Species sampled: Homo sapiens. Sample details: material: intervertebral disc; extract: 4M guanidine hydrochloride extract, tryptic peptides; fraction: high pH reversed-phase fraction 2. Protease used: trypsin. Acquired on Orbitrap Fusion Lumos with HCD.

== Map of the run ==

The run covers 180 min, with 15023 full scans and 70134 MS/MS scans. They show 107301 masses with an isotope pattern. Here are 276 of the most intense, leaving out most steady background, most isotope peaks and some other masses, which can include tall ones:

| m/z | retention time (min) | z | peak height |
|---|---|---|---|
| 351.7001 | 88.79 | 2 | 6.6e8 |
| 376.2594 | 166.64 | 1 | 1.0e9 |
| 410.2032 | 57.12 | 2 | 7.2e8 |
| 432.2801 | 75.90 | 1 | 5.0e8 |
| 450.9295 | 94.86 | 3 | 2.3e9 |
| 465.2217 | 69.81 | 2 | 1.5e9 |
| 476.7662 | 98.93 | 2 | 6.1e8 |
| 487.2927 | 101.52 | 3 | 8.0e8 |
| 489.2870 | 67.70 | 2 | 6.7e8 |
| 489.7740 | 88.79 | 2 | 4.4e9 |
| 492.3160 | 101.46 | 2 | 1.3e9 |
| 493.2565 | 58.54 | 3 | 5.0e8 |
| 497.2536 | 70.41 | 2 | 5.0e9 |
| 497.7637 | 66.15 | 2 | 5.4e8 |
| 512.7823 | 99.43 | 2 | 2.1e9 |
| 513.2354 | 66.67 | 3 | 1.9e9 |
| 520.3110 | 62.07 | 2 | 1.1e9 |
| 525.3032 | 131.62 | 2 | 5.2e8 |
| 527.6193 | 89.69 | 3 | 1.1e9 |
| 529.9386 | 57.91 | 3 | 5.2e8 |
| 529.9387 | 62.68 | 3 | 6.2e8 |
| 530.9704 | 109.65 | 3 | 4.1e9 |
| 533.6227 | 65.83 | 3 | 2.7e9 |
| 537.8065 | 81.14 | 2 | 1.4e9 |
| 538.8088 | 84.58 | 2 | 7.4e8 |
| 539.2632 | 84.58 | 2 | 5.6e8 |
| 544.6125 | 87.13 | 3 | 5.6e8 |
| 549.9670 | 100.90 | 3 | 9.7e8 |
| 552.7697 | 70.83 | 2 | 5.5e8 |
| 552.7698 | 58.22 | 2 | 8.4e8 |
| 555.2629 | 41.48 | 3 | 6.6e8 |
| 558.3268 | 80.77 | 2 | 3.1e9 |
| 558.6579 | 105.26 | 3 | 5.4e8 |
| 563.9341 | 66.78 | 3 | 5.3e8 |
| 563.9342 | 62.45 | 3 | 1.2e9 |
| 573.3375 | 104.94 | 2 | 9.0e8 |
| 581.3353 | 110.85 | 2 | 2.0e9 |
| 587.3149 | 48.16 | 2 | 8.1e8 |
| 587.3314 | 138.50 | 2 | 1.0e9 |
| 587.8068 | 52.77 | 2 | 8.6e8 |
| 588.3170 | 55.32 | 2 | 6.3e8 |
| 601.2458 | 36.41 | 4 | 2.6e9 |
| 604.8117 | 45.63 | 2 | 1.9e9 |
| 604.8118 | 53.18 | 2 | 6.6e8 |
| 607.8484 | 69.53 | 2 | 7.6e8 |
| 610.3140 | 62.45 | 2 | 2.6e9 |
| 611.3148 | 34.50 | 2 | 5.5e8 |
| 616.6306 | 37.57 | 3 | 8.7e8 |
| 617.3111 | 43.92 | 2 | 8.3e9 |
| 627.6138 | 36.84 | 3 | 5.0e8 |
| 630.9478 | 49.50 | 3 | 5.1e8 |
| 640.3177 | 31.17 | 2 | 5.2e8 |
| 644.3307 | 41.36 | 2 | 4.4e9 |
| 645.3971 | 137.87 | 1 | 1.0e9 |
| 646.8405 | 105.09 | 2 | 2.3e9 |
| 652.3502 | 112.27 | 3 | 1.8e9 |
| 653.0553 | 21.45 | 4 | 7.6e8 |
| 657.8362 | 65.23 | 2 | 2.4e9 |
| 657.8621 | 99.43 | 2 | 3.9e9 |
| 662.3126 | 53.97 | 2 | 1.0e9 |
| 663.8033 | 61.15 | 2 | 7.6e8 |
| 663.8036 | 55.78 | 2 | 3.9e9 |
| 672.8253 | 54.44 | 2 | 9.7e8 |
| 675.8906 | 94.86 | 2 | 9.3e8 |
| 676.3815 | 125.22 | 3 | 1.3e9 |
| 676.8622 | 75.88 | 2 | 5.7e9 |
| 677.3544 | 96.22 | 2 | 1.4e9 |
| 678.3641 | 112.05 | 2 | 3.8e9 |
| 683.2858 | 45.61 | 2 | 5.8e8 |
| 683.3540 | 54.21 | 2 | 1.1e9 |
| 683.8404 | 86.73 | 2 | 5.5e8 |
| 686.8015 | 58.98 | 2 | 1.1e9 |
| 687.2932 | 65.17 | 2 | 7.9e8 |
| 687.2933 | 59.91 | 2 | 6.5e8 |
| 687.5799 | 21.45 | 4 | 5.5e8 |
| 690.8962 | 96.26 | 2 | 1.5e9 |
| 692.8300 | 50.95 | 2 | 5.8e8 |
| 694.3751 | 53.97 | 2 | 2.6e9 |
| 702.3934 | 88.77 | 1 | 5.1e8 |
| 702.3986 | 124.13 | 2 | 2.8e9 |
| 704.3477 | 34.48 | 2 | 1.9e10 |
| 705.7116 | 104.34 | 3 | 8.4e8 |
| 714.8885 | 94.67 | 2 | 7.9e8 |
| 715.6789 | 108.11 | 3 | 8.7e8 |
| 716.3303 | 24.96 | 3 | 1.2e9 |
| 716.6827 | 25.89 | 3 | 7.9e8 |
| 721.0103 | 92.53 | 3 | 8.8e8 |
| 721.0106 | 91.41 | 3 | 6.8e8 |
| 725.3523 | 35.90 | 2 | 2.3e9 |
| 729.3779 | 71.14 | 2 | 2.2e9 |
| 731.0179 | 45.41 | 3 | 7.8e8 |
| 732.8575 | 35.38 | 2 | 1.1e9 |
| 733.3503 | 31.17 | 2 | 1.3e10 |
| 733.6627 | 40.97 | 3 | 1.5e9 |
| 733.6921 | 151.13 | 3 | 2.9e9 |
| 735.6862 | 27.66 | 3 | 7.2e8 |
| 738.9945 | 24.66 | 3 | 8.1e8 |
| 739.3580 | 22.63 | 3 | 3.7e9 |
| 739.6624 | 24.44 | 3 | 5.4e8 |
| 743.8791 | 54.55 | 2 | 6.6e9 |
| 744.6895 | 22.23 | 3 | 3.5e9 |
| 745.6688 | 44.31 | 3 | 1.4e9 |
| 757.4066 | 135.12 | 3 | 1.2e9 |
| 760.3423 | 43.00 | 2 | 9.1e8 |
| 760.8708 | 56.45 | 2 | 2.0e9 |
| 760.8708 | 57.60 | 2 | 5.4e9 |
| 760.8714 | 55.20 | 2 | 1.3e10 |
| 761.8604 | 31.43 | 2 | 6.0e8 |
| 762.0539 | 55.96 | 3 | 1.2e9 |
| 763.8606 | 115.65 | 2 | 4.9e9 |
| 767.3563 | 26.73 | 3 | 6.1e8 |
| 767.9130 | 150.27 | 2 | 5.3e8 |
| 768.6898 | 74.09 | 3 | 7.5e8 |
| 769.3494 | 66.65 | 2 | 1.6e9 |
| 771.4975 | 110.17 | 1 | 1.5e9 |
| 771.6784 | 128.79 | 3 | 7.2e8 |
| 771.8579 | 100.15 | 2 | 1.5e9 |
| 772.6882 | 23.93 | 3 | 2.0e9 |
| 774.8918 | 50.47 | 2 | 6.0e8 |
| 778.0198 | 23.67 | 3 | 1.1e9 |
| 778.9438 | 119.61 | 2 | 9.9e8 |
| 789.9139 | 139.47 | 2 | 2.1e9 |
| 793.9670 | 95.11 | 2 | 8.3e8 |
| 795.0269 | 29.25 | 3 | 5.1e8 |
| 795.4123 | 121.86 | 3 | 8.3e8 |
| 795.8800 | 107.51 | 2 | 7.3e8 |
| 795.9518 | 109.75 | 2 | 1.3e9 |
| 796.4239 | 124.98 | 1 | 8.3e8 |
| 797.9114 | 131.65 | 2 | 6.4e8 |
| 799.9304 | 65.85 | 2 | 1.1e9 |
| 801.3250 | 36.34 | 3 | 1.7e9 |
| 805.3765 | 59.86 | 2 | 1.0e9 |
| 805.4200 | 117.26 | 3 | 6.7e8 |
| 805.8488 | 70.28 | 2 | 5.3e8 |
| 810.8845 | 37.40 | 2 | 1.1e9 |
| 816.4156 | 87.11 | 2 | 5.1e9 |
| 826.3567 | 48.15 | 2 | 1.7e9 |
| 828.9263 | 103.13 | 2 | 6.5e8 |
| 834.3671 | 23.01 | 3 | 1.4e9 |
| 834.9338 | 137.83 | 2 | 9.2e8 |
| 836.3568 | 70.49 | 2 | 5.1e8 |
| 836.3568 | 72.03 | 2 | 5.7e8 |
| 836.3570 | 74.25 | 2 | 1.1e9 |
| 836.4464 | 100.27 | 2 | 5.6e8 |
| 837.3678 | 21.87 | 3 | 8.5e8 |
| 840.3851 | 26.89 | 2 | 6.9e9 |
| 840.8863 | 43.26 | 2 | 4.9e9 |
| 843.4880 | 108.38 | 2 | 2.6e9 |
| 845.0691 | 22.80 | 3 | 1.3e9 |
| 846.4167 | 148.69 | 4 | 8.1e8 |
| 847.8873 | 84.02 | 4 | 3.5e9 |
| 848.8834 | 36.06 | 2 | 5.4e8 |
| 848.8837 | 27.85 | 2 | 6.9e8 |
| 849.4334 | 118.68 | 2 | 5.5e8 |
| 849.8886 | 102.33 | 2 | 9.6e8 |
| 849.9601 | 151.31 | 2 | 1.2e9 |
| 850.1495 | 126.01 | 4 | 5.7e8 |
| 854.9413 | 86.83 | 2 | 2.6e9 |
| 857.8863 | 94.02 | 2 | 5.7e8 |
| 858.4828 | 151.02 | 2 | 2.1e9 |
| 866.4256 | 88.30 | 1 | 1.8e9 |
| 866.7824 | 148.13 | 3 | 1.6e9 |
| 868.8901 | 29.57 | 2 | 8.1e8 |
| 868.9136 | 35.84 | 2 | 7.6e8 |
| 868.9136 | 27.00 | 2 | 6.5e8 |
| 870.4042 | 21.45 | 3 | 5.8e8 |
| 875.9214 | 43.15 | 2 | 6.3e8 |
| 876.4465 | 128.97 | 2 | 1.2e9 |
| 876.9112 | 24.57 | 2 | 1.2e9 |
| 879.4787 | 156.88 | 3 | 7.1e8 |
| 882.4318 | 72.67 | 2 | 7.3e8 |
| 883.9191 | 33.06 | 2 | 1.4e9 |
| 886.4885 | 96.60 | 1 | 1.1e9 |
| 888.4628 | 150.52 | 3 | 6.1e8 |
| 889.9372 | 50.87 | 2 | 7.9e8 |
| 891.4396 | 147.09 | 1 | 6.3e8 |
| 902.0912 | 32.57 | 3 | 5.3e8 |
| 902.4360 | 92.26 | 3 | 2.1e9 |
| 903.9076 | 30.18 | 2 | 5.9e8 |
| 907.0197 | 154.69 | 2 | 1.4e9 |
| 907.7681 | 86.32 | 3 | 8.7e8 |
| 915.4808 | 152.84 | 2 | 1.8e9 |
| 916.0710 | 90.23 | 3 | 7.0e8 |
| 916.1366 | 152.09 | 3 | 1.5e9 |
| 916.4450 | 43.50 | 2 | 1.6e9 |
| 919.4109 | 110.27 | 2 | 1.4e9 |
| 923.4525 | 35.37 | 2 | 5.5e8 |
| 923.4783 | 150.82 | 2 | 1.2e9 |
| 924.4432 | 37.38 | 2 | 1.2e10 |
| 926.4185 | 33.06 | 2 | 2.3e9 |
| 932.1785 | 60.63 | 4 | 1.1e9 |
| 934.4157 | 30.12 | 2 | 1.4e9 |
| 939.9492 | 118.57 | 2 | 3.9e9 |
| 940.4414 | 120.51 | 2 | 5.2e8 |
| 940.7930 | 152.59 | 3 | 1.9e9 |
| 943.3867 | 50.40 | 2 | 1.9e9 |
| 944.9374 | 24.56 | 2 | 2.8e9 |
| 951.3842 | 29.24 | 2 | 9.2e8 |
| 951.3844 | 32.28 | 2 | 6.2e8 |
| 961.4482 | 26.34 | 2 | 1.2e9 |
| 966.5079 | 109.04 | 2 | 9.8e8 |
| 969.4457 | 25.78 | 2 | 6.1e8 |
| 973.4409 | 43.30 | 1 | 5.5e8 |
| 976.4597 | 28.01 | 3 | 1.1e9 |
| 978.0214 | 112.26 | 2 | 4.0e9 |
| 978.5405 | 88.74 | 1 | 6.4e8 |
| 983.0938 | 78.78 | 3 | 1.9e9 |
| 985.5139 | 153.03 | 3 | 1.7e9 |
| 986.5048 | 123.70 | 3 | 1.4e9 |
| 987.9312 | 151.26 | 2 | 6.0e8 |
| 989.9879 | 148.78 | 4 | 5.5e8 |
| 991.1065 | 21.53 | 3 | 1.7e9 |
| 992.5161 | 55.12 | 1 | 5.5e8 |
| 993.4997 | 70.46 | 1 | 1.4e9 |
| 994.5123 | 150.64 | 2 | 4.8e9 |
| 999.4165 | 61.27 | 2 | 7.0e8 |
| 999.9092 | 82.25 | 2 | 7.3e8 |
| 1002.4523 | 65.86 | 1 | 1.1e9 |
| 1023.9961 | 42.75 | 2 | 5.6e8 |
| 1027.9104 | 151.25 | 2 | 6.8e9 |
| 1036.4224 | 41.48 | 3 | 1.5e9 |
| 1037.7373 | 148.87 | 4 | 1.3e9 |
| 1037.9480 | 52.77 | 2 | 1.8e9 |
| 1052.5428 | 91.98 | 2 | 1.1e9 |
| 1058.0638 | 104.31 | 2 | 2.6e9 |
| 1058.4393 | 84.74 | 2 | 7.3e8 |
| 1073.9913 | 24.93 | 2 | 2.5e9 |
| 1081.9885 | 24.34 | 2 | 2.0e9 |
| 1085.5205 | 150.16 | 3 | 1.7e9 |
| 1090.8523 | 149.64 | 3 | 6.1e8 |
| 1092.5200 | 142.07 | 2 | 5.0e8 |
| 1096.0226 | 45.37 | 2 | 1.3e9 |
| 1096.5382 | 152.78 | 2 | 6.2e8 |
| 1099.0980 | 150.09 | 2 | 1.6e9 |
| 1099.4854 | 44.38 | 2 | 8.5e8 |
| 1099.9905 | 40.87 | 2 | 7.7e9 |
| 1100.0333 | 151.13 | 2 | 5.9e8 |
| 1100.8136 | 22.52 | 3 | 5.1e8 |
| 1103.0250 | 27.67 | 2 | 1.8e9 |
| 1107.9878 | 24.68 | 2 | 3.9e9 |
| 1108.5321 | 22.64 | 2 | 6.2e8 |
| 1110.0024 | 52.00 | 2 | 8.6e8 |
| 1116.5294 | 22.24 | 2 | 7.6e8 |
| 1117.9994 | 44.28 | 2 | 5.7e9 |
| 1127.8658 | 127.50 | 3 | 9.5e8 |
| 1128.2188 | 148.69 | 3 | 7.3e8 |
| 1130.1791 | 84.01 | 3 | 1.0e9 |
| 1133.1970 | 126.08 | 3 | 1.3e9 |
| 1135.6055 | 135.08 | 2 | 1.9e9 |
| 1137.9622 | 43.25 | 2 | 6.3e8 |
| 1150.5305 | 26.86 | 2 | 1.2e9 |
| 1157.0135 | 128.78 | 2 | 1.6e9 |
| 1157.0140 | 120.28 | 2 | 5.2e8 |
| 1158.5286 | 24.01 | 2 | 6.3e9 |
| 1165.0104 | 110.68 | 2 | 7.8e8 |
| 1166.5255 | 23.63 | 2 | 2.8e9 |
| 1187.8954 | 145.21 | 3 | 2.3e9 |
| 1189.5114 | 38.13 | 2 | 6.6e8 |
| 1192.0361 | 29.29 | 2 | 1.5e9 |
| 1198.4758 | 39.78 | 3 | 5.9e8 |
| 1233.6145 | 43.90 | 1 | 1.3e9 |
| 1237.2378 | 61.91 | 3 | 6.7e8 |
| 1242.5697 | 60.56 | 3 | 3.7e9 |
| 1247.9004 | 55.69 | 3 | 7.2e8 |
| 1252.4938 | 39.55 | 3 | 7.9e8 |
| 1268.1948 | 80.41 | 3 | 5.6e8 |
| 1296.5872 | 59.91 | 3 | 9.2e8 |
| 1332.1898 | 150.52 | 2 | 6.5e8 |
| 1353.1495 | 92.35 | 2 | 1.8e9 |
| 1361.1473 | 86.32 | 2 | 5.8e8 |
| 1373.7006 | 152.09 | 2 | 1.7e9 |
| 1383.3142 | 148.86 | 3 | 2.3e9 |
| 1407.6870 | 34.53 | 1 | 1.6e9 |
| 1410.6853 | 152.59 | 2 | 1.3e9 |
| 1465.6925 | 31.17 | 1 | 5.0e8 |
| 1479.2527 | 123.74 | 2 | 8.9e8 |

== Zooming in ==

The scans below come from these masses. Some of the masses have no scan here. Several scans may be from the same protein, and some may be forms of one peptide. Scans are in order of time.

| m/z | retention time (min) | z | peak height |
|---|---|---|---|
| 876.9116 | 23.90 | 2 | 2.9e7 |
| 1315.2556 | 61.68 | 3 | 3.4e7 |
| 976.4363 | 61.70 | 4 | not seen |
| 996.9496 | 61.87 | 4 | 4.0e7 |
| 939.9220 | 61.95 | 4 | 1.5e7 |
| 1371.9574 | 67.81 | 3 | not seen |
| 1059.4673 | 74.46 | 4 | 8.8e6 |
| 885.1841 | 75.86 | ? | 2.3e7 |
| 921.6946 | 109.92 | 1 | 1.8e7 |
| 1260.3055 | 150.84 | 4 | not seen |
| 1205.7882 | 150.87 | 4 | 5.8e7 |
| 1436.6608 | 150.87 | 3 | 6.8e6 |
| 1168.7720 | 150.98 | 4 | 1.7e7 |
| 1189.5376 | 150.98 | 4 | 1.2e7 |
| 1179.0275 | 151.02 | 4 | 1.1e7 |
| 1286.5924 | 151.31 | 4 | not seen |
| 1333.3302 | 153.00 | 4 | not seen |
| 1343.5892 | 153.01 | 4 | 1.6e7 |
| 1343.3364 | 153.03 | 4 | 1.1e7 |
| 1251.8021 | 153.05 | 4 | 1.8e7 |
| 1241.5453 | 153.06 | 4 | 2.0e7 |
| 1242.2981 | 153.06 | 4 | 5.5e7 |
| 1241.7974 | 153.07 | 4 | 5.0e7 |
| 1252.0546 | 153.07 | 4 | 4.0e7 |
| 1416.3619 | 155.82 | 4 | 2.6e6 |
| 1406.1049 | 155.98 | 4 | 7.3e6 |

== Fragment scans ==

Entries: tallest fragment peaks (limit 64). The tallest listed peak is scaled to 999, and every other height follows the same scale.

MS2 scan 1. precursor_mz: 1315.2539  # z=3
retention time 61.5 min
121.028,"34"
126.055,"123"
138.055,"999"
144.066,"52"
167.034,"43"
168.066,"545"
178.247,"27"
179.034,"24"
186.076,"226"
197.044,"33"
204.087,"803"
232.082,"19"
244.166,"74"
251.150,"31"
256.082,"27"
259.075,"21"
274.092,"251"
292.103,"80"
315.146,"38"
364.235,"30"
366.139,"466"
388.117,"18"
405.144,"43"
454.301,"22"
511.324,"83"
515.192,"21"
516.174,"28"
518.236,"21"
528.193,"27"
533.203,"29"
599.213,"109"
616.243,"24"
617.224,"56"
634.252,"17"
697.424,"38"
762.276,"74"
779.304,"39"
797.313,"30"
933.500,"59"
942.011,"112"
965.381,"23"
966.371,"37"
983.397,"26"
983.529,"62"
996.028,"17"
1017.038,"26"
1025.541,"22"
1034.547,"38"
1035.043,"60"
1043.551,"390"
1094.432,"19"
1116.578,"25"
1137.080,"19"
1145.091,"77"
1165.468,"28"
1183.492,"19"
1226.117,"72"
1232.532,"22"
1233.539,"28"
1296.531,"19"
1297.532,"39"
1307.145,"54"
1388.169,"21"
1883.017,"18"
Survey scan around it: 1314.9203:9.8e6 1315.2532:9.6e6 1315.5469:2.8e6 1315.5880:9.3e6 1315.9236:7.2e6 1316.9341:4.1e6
Ions assigned:
244.17: y2
454.30: y4
511.32: y5
697.42: y7
251.15: b2
364.24: b3
138.06: HexNAc fragment
144.07: HexNAc fragment
168.07: HexNAc-2H2O
186.08: HexNAc-H2O
204.09: HexNAc
274.09: NeuAc-H2O
292.10: NeuAc
366.14: HexHexNAc
528.19: Hex2HexNAc
942.01: Y0^2+
1043.55: Y1^2+
1116.58: Y1+Fuc^2+
1145.09: Y2^2+
1226.12: Y3^2+
1307.15: Y4^2+
1388.17: Y5^2+
1883.02: Y0
Proposed sequence: LHINHNN[+2059.7349]LTESVGPLPK with an M+1 precursor (0.90)
From: Lumican (LUM, P51884)

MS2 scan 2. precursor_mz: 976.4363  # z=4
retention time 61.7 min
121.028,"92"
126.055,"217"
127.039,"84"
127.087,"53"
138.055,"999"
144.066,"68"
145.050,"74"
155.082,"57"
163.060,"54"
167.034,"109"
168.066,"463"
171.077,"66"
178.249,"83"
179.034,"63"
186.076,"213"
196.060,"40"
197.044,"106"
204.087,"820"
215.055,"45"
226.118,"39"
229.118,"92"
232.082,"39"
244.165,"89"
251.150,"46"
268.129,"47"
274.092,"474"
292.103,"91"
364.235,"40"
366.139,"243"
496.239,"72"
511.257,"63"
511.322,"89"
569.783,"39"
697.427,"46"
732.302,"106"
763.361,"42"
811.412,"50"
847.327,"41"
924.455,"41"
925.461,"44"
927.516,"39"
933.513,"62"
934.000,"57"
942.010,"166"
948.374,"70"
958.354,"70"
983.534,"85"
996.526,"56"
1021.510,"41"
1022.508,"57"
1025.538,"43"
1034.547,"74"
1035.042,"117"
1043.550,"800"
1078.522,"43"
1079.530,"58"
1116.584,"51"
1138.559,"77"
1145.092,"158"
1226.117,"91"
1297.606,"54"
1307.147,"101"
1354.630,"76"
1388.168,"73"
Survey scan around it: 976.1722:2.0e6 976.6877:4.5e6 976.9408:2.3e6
Ions assigned:
244.17: y2
511.32: y5
697.43: y7
927.52: y9
251.15: b2
364.24: b3
138.06: HexNAc fragment
144.07: HexNAc fragment
168.07: HexNAc-2H2O
186.08: HexNAc-H2O
204.09: HexNAc
274.09: NeuAc-H2O
292.10: NeuAc
366.14: HexHexNAc
942.01: Y0^2+
1043.55: Y1^2+
1116.58: Y1+Fuc^2+
1145.09: Y2^2+
1226.12: Y3^2+
1307.15: Y4^2+
1388.17: Y5^2+
127.09: int GP-28
155.08: int GP
Proposed sequence: LHINHNN[+2018.7084]LTESVGPLPK with an M+1 precursor (0.90)
From: Lumican (LUM, P51884)

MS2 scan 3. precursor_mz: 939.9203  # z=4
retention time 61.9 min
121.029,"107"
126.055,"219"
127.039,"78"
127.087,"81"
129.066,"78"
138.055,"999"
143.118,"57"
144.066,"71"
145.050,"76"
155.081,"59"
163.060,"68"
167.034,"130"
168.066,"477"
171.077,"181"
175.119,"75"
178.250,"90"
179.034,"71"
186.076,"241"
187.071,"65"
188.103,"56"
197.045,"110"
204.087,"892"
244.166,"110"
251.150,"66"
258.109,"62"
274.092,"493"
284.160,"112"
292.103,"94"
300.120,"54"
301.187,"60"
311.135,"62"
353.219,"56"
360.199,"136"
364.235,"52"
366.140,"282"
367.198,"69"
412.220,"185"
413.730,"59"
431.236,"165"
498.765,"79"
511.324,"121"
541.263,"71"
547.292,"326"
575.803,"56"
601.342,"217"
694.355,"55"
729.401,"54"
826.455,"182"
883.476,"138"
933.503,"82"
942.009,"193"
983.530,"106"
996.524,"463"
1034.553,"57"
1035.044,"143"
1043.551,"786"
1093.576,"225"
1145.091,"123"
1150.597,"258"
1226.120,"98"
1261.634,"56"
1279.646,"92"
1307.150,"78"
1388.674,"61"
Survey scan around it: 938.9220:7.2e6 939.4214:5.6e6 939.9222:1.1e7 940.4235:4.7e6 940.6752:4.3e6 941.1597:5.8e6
Ions assigned:
244.17: y2
511.32: y5
251.15: b2
364.24: b3
547.29: b15^3+
138.06: HexNAc fragment
144.07: HexNAc fragment
168.07: HexNAc-2H2O
186.08: HexNAc-H2O
204.09: HexNAc
274.09: NeuAc-H2O
292.10: NeuAc
366.14: HexHexNAc
942.01: Y0^2+
1043.55: Y1^2+
1145.09: Y2^2+
1226.12: Y3^2+
1307.15: Y4^2+
127.09: int GP-28
155.08: int GP
Proposed sequence: LHINHNN[+1872.6505]LTESVGPLPK with an M+1 precursor (0.90)
From: Lumican (LUM, P51884)

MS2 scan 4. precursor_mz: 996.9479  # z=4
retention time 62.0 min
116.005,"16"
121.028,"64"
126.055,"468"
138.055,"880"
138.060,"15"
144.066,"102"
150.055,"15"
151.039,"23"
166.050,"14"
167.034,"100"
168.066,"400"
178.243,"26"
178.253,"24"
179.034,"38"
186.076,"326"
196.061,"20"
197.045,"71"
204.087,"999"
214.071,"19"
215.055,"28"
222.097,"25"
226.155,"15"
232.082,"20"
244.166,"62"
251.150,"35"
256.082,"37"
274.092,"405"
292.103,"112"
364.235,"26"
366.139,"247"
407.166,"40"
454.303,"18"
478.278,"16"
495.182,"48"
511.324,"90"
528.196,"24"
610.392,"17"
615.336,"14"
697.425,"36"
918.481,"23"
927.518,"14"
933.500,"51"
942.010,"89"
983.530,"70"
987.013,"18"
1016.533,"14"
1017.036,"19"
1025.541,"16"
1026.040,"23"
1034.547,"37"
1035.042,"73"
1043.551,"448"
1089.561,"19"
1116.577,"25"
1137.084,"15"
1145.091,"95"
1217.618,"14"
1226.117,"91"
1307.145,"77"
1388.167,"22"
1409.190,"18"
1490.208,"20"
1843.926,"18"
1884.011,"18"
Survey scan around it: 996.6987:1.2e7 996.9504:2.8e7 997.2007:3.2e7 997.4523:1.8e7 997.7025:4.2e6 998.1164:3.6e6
Ions assigned:
244.17: y2
454.30: y4
511.32: y5
610.39: y6
697.43: y7
927.52: y9
251.15: b2
364.24: b3
478.28: b4
615.34: b5
226.16: y2-18
138.06: HexNAc fragment
144.07: HexNAc fragment
168.07: HexNAc-2H2O
186.08: HexNAc-H2O
204.09: HexNAc
274.09: NeuAc-H2O
292.10: NeuAc
366.14: HexHexNAc
528.20: Hex2HexNAc
942.01: Y0^2+
1043.55: Y1^2+
1116.58: Y1+Fuc^2+
1145.09: Y2^2+
1226.12: Y3^2+
1307.15: Y4^2+
1388.17: Y5^2+
Proposed sequence: LHINHNN[+2100.7615]LTESVGPLPK with an M+1 precursor (0.90)
From: Lumican (LUM, P51884)

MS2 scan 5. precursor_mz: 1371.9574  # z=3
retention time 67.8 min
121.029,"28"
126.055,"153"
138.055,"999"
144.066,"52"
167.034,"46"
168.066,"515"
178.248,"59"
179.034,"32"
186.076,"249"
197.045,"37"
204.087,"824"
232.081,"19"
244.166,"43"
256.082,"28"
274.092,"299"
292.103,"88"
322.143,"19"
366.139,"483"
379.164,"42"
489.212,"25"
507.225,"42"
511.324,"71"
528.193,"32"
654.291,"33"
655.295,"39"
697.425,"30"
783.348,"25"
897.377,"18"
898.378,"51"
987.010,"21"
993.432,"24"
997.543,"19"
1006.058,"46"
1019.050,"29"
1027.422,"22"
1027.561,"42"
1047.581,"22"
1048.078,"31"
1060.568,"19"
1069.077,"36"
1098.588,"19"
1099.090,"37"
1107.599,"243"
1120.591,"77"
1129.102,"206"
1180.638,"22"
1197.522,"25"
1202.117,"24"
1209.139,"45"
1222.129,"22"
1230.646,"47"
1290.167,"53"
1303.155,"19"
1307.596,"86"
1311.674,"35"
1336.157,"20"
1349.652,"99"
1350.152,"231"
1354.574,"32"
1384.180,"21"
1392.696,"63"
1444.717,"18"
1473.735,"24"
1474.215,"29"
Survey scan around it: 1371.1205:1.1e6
Ions assigned: nothing assigned
Proposed sequence: unidentified

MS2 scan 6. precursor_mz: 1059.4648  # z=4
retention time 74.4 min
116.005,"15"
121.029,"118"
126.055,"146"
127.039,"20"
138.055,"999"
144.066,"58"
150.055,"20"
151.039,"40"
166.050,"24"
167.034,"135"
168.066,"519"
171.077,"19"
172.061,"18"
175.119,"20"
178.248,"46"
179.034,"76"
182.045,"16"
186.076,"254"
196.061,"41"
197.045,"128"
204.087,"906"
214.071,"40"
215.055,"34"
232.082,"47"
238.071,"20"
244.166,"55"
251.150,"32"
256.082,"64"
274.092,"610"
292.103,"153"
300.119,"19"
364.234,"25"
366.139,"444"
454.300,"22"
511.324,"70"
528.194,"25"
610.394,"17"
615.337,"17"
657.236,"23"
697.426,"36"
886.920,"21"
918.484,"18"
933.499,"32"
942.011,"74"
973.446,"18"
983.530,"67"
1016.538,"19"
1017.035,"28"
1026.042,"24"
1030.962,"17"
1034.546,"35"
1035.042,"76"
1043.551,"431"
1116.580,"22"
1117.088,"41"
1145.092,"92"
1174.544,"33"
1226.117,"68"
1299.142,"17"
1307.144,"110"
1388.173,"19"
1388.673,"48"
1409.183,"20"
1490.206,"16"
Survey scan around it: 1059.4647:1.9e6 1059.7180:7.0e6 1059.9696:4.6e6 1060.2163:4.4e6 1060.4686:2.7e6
Ions assigned:
244.17: y2
454.30: y4
511.32: y5
610.39: y6
697.43: y7
251.15: b2
364.23: b3
615.34: b5
138.06: HexNAc fragment
144.07: HexNAc fragment
168.07: HexNAc-2H2O
186.08: HexNAc-H2O
204.09: HexNAc
274.09: NeuAc-H2O
292.10: NeuAc
366.14: HexHexNAc
528.19: Hex2HexNAc
657.24: HexHexNAcNeuAc
942.01: Y0^2+
1043.55: Y1^2+
1116.58: Y1+Fuc^2+
1145.09: Y2^2+
1226.12: Y3^2+
1307.14: Y4^2+
1388.17: Y5^2+
1117.09: Y1+Fuc^2+ isotope
1388.67: Y5^2+ isotope
Proposed sequence: LHINHNN[+2350.8304]LTESVGPLPK with an M+1 precursor (0.90)
From: Lumican (LUM, P51884)

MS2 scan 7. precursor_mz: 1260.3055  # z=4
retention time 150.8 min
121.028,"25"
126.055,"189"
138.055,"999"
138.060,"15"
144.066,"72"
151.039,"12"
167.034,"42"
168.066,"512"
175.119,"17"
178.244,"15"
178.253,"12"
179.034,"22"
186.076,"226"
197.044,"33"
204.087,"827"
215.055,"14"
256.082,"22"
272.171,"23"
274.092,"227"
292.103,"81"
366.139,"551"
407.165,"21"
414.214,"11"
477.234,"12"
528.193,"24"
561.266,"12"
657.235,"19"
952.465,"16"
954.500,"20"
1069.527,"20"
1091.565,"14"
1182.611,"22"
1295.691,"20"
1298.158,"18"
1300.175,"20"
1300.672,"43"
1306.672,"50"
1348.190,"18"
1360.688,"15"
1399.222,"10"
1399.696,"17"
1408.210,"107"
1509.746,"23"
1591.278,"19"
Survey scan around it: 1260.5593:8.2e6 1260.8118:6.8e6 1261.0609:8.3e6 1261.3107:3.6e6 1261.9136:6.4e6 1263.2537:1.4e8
Ions assigned:
477.23: y4
954.50: y8
1069.53: y9
1182.61: y10
1295.69: y11
561.27: b5
138.06: HexNAc fragment
144.07: HexNAc fragment
168.07: HexNAc-2H2O
186.08: HexNAc-H2O
204.09: HexNAc
366.14: HexHexNAc
528.19: Hex2HexNAc
1306.67: Y0^2+
1408.21: Y1^2+
1509.75: Y2^2+
Proposed sequence: AFENVTDLQWLILDHNLLENSK plus an N-glycan near 2426 Da; its composition is open (0.90)
From: Lumican (LUM, P51884)

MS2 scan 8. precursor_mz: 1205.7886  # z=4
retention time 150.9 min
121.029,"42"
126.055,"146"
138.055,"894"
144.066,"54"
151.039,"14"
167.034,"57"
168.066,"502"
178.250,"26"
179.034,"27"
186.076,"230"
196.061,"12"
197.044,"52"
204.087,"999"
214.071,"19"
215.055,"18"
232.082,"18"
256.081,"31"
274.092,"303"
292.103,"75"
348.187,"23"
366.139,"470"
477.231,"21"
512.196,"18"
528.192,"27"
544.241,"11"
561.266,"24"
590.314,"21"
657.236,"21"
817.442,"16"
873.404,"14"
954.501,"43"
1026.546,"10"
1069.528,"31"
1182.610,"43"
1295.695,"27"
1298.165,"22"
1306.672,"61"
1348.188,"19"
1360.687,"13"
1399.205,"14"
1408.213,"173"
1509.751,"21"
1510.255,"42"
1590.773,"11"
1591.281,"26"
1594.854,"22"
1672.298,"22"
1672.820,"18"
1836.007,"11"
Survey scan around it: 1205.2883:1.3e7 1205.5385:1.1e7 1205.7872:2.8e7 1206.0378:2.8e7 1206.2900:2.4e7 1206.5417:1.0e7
Ions assigned:
348.19: y3
477.23: y4
590.31: y5
817.44: y7
954.50: y8
1069.53: y9
1182.61: y10
1295.70: y11
1594.85: y13
1836.01: y15
1026.55: y17^2+
561.27: b5
544.24: b5-17
873.40: b8-17
138.06: HexNAc fragment
144.07: HexNAc fragment
168.07: HexNAc-2H2O
186.08: HexNAc-H2O
204.09: HexNAc
274.09: NeuAc-H2O
292.10: NeuAc
366.14: HexHexNAc
512.20: HexHexNAcFuc
528.19: Hex2HexNAc
657.24: HexHexNAcNeuAc
1306.67: Y0^2+
1408.21: Y1^2+
1509.75: Y2^2+
1590.77: Y3^2+
1510.26: Y2^2+ isotope
1591.28: Y3^2+ isotope
Proposed sequence: AFENVTDLQWLILDHNLLENSK, glycosylated (about 2206 Da of glycan, composition uncertain), taking the precursor as the M+2 isotope peak (0.90)
From: Lumican (LUM, P51884)

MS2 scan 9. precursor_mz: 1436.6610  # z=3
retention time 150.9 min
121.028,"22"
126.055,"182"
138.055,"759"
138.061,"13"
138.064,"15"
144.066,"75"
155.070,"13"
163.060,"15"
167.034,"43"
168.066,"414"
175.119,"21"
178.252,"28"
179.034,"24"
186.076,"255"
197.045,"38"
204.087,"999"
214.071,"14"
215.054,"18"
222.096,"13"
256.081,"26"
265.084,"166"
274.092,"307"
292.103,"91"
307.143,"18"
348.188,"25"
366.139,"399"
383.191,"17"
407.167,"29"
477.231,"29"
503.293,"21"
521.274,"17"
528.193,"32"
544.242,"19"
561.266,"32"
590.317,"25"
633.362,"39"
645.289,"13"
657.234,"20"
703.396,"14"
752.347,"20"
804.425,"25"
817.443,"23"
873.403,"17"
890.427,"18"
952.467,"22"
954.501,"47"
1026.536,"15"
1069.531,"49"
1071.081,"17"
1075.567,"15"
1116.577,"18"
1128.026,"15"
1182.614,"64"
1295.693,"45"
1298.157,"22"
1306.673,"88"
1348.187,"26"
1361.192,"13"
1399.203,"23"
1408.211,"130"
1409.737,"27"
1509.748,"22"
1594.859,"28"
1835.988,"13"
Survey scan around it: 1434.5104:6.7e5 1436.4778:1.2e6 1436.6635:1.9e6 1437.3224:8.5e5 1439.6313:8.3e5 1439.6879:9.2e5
Ions assigned:
348.19: y3
477.23: y4
590.32: y5
703.40: y6
817.44: y7
954.50: y8
1069.53: y9
1182.61: y10
1295.69: y11
1594.86: y13
1835.99: y15
1026.54: y17^2+
561.27: b5
890.43: b8
544.24: b5-17
645.29: b6-17
873.40: b8-17
138.06: HexNAc fragment
144.07: HexNAc fragment
168.07: HexNAc-2H2O
186.08: HexNAc-H2O
204.09: HexNAc
366.14: HexHexNAc
528.19: Hex2HexNAc
1306.67: Y0^2+
1408.21: Y1^2+
1509.75: Y2^2+
Proposed sequence: AFENVTDLQWLILDHNLLENSK, glycosylated (about 1696 Da of glycan, composition uncertain) (0.90)
From: Lumican (LUM, P51884)

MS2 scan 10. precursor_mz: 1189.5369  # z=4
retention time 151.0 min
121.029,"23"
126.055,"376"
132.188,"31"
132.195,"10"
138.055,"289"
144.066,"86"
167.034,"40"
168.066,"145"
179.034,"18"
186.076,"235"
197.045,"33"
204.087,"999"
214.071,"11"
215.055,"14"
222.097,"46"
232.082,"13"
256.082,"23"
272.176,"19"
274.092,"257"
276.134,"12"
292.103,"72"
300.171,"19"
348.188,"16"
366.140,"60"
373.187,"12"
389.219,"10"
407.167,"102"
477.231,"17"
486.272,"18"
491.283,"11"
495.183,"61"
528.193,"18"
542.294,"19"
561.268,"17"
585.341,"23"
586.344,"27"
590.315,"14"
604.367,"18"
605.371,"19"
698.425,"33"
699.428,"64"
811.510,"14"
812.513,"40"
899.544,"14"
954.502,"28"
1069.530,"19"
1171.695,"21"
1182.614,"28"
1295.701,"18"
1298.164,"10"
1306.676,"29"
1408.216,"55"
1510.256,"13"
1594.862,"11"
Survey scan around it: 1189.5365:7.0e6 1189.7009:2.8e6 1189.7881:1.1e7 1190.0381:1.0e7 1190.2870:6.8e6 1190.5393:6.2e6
Ions assigned:
348.19: y3
477.23: y4
590.32: y5
954.50: y8
1069.53: y9
1182.61: y10
1295.70: y11
1594.86: y13
561.27: b5
138.06: HexNAc fragment
144.07: HexNAc fragment
168.07: HexNAc-2H2O
186.08: HexNAc-H2O
204.09: HexNAc
366.14: HexHexNAc
528.19: Hex2HexNAc
1306.68: Y0^2+
1408.22: Y1^2+
272.18: int WL-28
300.17: int WL
Proposed sequence: AFENVTDLQWLILDHNLLENSK carrying about 2143 Da of N-glycan of unsettled composition (0.90)
From: Lumican (LUM, P51884)

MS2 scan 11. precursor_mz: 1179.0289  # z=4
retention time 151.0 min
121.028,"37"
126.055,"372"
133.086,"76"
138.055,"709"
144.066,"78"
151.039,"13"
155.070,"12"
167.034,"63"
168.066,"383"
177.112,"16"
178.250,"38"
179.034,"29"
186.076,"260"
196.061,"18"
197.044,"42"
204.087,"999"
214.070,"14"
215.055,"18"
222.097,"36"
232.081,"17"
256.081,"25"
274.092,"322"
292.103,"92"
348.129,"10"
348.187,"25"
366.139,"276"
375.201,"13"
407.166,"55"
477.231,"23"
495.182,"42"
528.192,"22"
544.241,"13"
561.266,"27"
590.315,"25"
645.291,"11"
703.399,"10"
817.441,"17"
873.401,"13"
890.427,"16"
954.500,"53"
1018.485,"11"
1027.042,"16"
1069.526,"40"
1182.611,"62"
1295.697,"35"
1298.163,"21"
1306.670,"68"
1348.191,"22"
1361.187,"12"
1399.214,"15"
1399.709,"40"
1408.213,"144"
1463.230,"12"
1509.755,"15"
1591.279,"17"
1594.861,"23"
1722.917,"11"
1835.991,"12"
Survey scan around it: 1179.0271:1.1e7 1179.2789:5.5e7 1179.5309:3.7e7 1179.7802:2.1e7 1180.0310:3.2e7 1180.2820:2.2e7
Ions assigned:
348.19: y3
477.23: y4
590.32: y5
703.40: y6
817.44: y7
954.50: y8
1069.53: y9
1182.61: y10
1295.70: y11
1594.86: y13
1722.92: y14
1835.99: y15
561.27: b5
890.43: b8
1018.49: b9
544.24: b5-17
645.29: b6-17
873.40: b8-17
138.06: HexNAc fragment
144.07: HexNAc fragment
168.07: HexNAc-2H2O
186.08: HexNAc-H2O
204.09: HexNAc
274.09: NeuAc-H2O
292.10: NeuAc
366.14: HexHexNAc
528.19: Hex2HexNAc
1306.67: Y0^2+
1408.21: Y1^2+
1509.76: Y2^2+
Proposed sequence: AFENVTDLQWLILDHNLLENSK, glycosylated (about 2101 Da of glycan, composition uncertain) (0.90)
From: Lumican (LUM, P51884)

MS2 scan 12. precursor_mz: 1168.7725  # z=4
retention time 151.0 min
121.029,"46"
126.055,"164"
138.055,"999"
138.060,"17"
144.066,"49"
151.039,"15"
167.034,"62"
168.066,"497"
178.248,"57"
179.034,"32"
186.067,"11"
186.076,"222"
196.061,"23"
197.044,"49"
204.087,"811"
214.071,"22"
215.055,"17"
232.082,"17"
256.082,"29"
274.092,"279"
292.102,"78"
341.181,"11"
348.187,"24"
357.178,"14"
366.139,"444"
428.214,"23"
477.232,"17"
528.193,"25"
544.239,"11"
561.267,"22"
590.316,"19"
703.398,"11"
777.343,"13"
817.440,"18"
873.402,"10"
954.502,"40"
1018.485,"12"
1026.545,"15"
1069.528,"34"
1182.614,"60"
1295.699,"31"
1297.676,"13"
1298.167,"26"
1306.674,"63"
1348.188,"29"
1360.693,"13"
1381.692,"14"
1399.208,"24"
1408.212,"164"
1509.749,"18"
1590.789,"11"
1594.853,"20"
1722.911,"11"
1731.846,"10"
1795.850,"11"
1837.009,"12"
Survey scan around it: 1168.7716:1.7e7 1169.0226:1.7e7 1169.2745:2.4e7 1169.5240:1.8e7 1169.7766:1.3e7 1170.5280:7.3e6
Ions assigned:
348.19: y3
477.23: y4
590.32: y5
703.40: y6
817.44: y7
954.50: y8
1069.53: y9
357.18: y9^3+
1182.61: y10
1295.70: y11
1594.85: y13
1722.91: y14
1026.55: y17^2+
561.27: b5
777.34: b7
1018.49: b9
544.24: b5-17
873.40: b8-17
138.06: HexNAc fragment
144.07: HexNAc fragment
168.07: HexNAc-2H2O
186.08: HexNAc-H2O
204.09: HexNAc
274.09: NeuAc-H2O
292.10: NeuAc
366.14: HexHexNAc
528.19: Hex2HexNAc
1306.67: Y0^2+
1408.21: Y1^2+
1509.75: Y2^2+
1590.79: Y3^2+
Proposed sequence: AFENVTDLQWLILDHNLLENSK carrying about 2060 Da of N-glycan of unsettled composition (0.90)
From: Lumican (LUM, P51884)

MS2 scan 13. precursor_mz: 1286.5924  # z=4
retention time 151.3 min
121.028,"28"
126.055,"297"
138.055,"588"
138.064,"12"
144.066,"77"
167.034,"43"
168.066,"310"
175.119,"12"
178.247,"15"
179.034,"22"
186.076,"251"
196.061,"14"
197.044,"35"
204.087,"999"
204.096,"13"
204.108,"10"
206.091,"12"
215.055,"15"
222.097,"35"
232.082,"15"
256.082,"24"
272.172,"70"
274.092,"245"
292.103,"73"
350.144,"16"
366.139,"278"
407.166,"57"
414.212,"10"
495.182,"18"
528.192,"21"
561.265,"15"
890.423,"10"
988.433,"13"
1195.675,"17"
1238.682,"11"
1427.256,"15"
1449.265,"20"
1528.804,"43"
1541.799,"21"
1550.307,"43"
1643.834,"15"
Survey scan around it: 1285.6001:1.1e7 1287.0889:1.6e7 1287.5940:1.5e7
Ions assigned: nothing assigned
Proposed sequence: no reliable match

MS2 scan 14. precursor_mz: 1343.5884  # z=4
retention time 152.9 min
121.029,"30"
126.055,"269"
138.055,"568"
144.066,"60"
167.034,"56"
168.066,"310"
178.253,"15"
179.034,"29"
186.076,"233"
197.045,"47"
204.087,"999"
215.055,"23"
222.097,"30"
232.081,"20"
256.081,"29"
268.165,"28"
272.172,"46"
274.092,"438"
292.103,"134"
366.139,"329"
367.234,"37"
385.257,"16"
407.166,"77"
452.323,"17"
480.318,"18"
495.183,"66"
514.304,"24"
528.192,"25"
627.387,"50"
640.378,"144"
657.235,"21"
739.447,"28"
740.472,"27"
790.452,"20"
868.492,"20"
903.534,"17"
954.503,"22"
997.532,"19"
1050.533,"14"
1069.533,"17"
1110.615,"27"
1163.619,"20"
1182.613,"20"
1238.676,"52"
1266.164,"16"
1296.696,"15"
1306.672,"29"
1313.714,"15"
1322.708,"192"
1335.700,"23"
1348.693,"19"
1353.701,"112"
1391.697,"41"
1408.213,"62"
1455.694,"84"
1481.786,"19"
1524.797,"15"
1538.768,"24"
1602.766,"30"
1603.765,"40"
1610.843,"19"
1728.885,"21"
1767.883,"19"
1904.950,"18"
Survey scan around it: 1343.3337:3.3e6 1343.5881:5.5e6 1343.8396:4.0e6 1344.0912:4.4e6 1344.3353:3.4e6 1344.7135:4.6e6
Ions assigned: nothing assigned
Proposed sequence: no confident match

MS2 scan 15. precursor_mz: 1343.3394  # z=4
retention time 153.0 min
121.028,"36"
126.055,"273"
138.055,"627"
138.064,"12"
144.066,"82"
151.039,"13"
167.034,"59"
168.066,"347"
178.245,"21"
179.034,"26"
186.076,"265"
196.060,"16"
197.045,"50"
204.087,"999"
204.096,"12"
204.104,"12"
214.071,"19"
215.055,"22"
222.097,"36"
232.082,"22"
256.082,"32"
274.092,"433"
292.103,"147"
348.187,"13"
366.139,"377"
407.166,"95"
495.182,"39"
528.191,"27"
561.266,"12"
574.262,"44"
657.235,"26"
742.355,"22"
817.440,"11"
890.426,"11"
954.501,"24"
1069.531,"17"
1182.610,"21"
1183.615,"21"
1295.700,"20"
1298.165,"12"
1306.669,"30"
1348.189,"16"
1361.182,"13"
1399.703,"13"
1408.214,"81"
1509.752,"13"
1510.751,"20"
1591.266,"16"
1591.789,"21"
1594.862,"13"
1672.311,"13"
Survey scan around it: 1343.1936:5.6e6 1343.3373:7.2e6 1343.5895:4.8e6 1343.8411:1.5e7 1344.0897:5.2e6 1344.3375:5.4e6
Ions assigned:
348.19: y3
817.44: y7
954.50: y8
1069.53: y9
1182.61: y10
1295.70: y11
1594.86: y13
561.27: b5
890.43: b8
138.06: HexNAc fragment
144.07: HexNAc fragment
168.07: HexNAc-2H2O
186.08: HexNAc-H2O
204.09: HexNAc
274.09: NeuAc-H2O
292.10: NeuAc
366.14: HexHexNAc
528.19: Hex2HexNAc
657.24: HexHexNAcNeuAc
1306.67: Y0^2+
1408.21: Y1^2+
1509.75: Y2^2+
1183.62: y10 isotope
Proposed sequence: AFENVTDLQWLILDHNLLENSK with an N-glycan of about 2758 Da, composition not settled (0.90)
From: Lumican (LUM, P51884)

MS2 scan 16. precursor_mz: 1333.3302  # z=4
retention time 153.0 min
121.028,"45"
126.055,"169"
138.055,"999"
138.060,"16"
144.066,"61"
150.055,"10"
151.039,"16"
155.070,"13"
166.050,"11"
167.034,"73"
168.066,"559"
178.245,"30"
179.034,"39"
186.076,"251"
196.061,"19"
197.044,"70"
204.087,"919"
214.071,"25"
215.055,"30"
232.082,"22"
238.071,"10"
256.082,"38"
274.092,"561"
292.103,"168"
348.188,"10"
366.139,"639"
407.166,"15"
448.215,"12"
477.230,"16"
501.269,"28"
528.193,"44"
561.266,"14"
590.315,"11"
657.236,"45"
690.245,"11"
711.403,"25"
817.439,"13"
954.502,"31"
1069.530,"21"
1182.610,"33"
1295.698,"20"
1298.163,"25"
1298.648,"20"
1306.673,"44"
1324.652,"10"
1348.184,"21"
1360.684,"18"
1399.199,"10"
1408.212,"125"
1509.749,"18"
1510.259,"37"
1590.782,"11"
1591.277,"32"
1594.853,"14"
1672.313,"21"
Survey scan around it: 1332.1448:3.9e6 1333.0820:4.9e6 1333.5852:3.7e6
Ions assigned:
348.19: y3
477.23: y4
590.32: y5
817.44: y7
954.50: y8
1069.53: y9
1182.61: y10
1295.70: y11
1594.85: y13
561.27: b5
138.06: HexNAc fragment
144.07: HexNAc fragment
168.07: HexNAc-2H2O
186.08: HexNAc-H2O
204.09: HexNAc
366.14: HexHexNAc
528.19: Hex2HexNAc
1306.67: Y0^2+
1408.21: Y1^2+
1509.75: Y2^2+
1590.78: Y3^2+
1510.26: Y2^2+ isotope
1591.28: Y3^2+ isotope
Proposed sequence: AFENVTDLQWLILDHNLLENSK plus an N-glycan near 2718 Da; its composition is open (0.90)
From: Lumican (LUM, P51884)

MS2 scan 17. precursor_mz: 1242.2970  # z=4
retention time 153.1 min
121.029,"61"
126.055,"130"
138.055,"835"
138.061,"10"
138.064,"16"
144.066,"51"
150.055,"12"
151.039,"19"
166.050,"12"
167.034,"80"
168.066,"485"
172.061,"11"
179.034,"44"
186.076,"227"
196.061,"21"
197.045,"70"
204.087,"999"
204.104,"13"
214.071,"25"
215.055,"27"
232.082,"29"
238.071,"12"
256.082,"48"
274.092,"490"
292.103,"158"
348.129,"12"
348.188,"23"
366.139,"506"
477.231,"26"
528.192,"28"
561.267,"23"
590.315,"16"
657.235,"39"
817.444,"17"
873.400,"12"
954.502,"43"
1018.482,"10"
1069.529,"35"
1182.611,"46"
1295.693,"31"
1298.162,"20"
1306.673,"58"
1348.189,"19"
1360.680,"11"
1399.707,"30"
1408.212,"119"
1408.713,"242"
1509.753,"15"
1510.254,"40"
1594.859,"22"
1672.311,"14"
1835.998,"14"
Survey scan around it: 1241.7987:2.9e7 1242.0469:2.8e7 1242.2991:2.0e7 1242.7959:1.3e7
Ions assigned:
348.19: y3
477.23: y4
590.32: y5
817.44: y7
954.50: y8
1069.53: y9
1182.61: y10
1295.69: y11
1594.86: y13
1836.00: y15
561.27: b5
1018.48: b9
873.40: b8-17
138.06: HexNAc fragment
144.07: HexNAc fragment
168.07: HexNAc-2H2O
186.08: HexNAc-H2O
204.09: HexNAc
366.14: HexHexNAc
528.19: Hex2HexNAc
1306.67: Y0^2+
1408.21: Y1^2+
1509.75: Y2^2+
1408.71: Y1^2+ isotope
1510.25: Y2^2+ isotope
Proposed sequence: AFENVTDLQWLILDHNLLENSK plus an N-glycan near 2353 Da; its composition is open, taking the precursor as the M+1 isotope peak (0.90)
From: Lumican (LUM, P51884)

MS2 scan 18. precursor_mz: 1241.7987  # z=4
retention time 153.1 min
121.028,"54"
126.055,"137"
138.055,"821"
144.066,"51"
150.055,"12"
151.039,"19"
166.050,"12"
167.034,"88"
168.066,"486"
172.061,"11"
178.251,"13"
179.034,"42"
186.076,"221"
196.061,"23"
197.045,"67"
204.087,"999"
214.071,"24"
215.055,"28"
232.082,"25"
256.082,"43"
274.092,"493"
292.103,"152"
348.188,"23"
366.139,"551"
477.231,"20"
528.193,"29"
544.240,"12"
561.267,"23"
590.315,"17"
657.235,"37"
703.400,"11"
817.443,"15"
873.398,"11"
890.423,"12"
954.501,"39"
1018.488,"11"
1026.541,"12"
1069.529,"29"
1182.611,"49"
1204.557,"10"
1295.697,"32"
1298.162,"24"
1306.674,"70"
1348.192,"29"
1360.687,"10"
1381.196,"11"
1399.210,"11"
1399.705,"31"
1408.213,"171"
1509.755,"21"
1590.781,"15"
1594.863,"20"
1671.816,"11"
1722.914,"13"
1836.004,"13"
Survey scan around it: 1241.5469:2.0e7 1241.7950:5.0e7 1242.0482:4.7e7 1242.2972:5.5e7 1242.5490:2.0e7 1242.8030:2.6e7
Ions assigned:
348.19: y3
477.23: y4
590.32: y5
703.40: y6
817.44: y7
954.50: y8
1069.53: y9
1182.61: y10
1295.70: y11
1594.86: y13
1722.91: y14
1836.00: y15
1026.54: y17^2+
561.27: b5
890.42: b8
1018.49: b9
1204.56: b10
544.24: b5-17
873.40: b8-17
138.06: HexNAc fragment
144.07: HexNAc fragment
168.07: HexNAc-2H2O
186.08: HexNAc-H2O
204.09: HexNAc
274.09: NeuAc-H2O
292.10: NeuAc
366.14: HexHexNAc
528.19: Hex2HexNAc
657.24: HexHexNAcNeuAc
1306.67: Y0^2+
1408.21: Y1^2+
1509.76: Y2^2+
1590.78: Y3^2+
1671.82: Y4^2+
Proposed sequence: AFENVTDLQWLILDHNLLENSK carrying about 2352 Da of N-glycan of unsettled composition (0.90)
From: Lumican (LUM, P51884)

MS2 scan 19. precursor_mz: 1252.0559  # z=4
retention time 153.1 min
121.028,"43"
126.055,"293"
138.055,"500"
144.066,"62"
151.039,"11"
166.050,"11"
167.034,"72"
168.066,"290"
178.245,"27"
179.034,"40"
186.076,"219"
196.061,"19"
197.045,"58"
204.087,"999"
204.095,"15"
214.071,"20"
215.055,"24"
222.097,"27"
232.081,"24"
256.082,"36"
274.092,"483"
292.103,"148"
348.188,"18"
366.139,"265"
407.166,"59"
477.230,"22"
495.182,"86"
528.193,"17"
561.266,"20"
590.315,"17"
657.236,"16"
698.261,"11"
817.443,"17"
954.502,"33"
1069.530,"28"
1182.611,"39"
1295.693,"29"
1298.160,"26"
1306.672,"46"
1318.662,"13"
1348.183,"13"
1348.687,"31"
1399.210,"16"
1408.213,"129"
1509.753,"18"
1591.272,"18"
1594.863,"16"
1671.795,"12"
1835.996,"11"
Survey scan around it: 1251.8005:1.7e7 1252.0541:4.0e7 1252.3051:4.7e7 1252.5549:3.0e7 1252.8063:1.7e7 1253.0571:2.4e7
Ions assigned:
348.19: y3
477.23: y4
590.32: y5
817.44: y7
954.50: y8
1069.53: y9
1182.61: y10
1295.69: y11
1594.86: y13
1836.00: y15
561.27: b5
138.06: HexNAc fragment
144.07: HexNAc fragment
168.07: HexNAc-2H2O
186.08: HexNAc-H2O
204.09: HexNAc
274.09: NeuAc-H2O
292.10: NeuAc
366.14: HexHexNAc
528.19: Hex2HexNAc
657.24: HexHexNAcNeuAc
1306.67: Y0^2+
1408.21: Y1^2+
1509.75: Y2^2+
1671.80: Y4^2+
Proposed sequence: AFENVTDLQWLILDHNLLENSK plus an N-glycan near 2393 Da; its composition is open (0.90)
From: Lumican (LUM, P51884)

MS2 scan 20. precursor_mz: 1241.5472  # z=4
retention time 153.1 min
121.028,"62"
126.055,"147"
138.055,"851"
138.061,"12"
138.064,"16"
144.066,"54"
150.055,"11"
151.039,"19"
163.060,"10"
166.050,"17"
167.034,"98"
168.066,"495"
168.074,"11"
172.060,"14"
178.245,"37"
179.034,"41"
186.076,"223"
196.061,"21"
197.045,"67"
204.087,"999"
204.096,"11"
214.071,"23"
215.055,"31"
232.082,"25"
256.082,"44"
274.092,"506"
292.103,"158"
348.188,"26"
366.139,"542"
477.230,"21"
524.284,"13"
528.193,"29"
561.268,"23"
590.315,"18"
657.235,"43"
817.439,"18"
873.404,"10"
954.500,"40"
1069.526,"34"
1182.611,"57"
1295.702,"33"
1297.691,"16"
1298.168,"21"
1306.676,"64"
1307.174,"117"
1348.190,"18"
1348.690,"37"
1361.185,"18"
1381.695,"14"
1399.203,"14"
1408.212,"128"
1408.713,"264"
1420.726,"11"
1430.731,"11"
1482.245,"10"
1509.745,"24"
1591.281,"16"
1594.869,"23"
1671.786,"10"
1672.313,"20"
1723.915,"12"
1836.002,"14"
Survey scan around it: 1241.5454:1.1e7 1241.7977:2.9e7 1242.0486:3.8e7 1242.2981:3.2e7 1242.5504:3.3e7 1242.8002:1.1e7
Ions assigned:
348.19: y3
477.23: y4
590.32: y5
817.44: y7
954.50: y8
1069.53: y9
1182.61: y10
1295.70: y11
1594.87: y13
1836.00: y15
561.27: b5
1430.73: b12
873.40: b8-17
138.06: HexNAc fragment
144.07: HexNAc fragment
168.07: HexNAc-2H2O
186.08: HexNAc-H2O
204.09: HexNAc
366.14: HexHexNAc
528.19: Hex2HexNAc
1306.68: Y0^2+
1408.21: Y1^2+
1509.75: Y2^2+
1307.17: Y0^2+ isotope
1408.71: Y1^2+ isotope
Proposed sequence: AFENVTDLQWLILDHNLLENSK carrying about 2351 Da of N-glycan of unsettled composition (0.90)
From: Lumican (LUM, P51884)

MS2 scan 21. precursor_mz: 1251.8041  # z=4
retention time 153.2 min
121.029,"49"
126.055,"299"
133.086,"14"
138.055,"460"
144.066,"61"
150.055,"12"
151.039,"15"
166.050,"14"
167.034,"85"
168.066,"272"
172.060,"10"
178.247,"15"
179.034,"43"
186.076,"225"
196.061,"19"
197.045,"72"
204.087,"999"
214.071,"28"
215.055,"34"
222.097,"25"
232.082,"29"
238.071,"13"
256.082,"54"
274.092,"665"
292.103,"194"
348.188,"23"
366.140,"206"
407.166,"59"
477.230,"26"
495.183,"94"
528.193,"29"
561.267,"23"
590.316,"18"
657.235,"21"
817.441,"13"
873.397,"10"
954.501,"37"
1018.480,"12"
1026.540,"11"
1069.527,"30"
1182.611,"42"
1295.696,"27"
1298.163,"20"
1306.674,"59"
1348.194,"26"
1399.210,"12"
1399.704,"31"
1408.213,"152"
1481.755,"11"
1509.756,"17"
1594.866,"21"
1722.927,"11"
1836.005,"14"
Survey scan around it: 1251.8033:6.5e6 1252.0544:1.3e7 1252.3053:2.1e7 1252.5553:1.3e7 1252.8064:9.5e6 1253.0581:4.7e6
Ions assigned:
348.19: y3
477.23: y4
590.32: y5
817.44: y7
954.50: y8
1069.53: y9
1182.61: y10
1295.70: y11
1594.87: y13
1722.93: y14
1836.01: y15
1026.54: y17^2+
561.27: b5
1018.48: b9
873.40: b8-17
138.06: HexNAc fragment
144.07: HexNAc fragment
168.07: HexNAc-2H2O
186.08: HexNAc-H2O
204.09: HexNAc
274.09: NeuAc-H2O
292.10: NeuAc
366.14: HexHexNAc
528.19: Hex2HexNAc
657.24: HexHexNAcNeuAc
1306.67: Y0^2+
1408.21: Y1^2+
1509.76: Y2^2+
Proposed sequence: AFENVTDLQWLILDHNLLENSK, glycosylated (about 2392 Da of glycan, composition uncertain) (0.90)
From: Lumican (LUM, P51884)

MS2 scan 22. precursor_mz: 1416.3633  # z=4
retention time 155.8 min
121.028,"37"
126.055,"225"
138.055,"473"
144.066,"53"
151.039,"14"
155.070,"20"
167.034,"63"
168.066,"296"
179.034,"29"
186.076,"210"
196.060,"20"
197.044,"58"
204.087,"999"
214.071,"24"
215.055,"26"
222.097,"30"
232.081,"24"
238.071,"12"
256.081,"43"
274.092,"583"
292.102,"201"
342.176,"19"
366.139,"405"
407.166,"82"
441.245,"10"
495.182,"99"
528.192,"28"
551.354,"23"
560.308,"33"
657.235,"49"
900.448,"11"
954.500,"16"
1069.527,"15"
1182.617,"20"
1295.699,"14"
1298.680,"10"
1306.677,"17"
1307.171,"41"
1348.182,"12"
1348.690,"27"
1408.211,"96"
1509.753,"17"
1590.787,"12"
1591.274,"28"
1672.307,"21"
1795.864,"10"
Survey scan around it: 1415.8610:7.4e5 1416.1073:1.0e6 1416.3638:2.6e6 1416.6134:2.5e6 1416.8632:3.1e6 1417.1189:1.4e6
Ions assigned: nothing assigned
Proposed sequence: none found

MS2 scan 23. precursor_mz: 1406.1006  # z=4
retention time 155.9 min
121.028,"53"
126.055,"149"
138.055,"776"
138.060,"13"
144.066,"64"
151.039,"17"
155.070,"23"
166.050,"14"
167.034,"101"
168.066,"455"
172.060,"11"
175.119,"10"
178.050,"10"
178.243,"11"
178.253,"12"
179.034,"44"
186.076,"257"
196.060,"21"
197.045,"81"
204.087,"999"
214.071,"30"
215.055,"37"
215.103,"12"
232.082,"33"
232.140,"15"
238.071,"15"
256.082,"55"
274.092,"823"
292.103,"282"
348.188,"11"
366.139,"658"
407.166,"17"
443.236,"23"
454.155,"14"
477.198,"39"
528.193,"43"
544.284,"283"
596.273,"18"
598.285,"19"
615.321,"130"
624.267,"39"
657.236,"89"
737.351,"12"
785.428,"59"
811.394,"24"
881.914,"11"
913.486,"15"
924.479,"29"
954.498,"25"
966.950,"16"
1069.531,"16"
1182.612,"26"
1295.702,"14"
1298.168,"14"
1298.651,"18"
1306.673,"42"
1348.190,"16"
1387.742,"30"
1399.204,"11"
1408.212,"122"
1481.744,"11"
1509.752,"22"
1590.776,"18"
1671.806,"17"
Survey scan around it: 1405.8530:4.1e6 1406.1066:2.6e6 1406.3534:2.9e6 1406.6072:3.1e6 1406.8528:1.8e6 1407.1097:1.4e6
Ions assigned:
348.19: y3
954.50: y8
1069.53: y9
1182.61: y10
1295.70: y11
138.06: HexNAc fragment
144.07: HexNAc fragment
168.07: HexNAc-2H2O
186.08: HexNAc-H2O
204.09: HexNAc
274.09: NeuAc-H2O
292.10: NeuAc
366.14: HexHexNAc
528.19: Hex2HexNAc
657.24: HexHexNAcNeuAc
1306.67: Y0^2+
1408.21: Y1^2+
1509.75: Y2^2+
1590.78: Y3^2+
1671.81: Y4^2+
Proposed sequence: AFENVTDLQWLILDHNLLENSK plus an N-glycan near 3009 Da; its composition is open (0.90)
From: Lumican (LUM, P51884)

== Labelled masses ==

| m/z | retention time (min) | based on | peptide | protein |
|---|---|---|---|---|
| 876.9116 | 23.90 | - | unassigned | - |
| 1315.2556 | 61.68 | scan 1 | LHINHNN[+2059.7349]LTESVGPLPK with an M+1 precursor | LUM |
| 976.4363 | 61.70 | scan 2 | LHINHNN[+2018.7084]LTESVGPLPK with an M+1 precursor | LUM |
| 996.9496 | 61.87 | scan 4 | LHINHNN[+2100.7615]LTESVGPLPK with an M+1 precursor | LUM |
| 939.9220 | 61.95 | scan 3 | LHINHNN[+1872.6505]LTESVGPLPK with an M+1 precursor | LUM |
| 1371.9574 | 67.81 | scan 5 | unassigned | - |
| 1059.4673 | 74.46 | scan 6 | LHINHNN[+2350.8304]LTESVGPLPK with an M+1 precursor | LUM |
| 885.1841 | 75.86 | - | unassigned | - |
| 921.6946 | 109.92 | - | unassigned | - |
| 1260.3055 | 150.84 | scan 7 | AFENVTDLQWLILDHNLLENSK with an N-glycan of about 2426 Da, composition not settled | LUM |
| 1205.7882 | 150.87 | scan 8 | AFENVTDLQWLILDHNLLENSK, glycosylated (about 2206 Da of glycan, composition uncertain), taking the precursor as the M+2 isotope peak | LUM |
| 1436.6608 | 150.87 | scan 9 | AFENVTDLQWLILDHNLLENSK carrying about 1696 Da of N-glycan of unsettled composition | LUM |
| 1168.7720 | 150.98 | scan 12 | AFENVTDLQWLILDHNLLENSK carrying about 2060 Da of N-glycan of unsettled composition | LUM |
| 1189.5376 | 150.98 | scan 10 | AFENVTDLQWLILDHNLLENSK with an N-glycan of about 2143 Da, composition not settled | LUM |
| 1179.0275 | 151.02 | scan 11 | AFENVTDLQWLILDHNLLENSK, glycosylated (about 2101 Da of glycan, composition uncertain) | LUM |
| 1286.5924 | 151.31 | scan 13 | unassigned | - |
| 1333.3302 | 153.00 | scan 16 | AFENVTDLQWLILDHNLLENSK plus an N-glycan near 2718 Da; its composition is open | LUM |
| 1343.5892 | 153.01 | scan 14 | unassigned | - |
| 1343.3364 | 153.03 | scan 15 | AFENVTDLQWLILDHNLLENSK carrying about 2758 Da of N-glycan of unsettled composition | LUM |
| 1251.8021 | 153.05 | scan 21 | AFENVTDLQWLILDHNLLENSK carrying about 2392 Da of N-glycan of unsettled composition | LUM |
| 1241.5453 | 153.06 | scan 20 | AFENVTDLQWLILDHNLLENSK, glycosylated (about 2351 Da of glycan, composition uncertain) | LUM |
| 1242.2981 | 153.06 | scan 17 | AFENVTDLQWLILDHNLLENSK, glycosylated (about 2353 Da of glycan, composition uncertain), taking the precursor as the M+1 isotope peak | LUM |
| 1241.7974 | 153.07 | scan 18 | AFENVTDLQWLILDHNLLENSK carrying about 2352 Da of N-glycan of unsettled composition | LUM |
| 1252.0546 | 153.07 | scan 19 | AFENVTDLQWLILDHNLLENSK plus an N-glycan near 2393 Da; its composition is open | LUM |
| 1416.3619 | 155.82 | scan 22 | unassigned | - |
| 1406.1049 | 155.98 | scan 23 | AFENVTDLQWLILDHNLLENSK plus an N-glycan near 3009 Da; its composition is open | LUM |

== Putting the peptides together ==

- Scans 1, 2, 3, 4, 6, 7, 8, 9, 10, 11, 12, 15, 16, 17, 18, 19, 20, 21 and 23: 2 peptides of Lumican (LUM, P51884). These scans cover residues 85-106 and 121-137 of its 338 residues.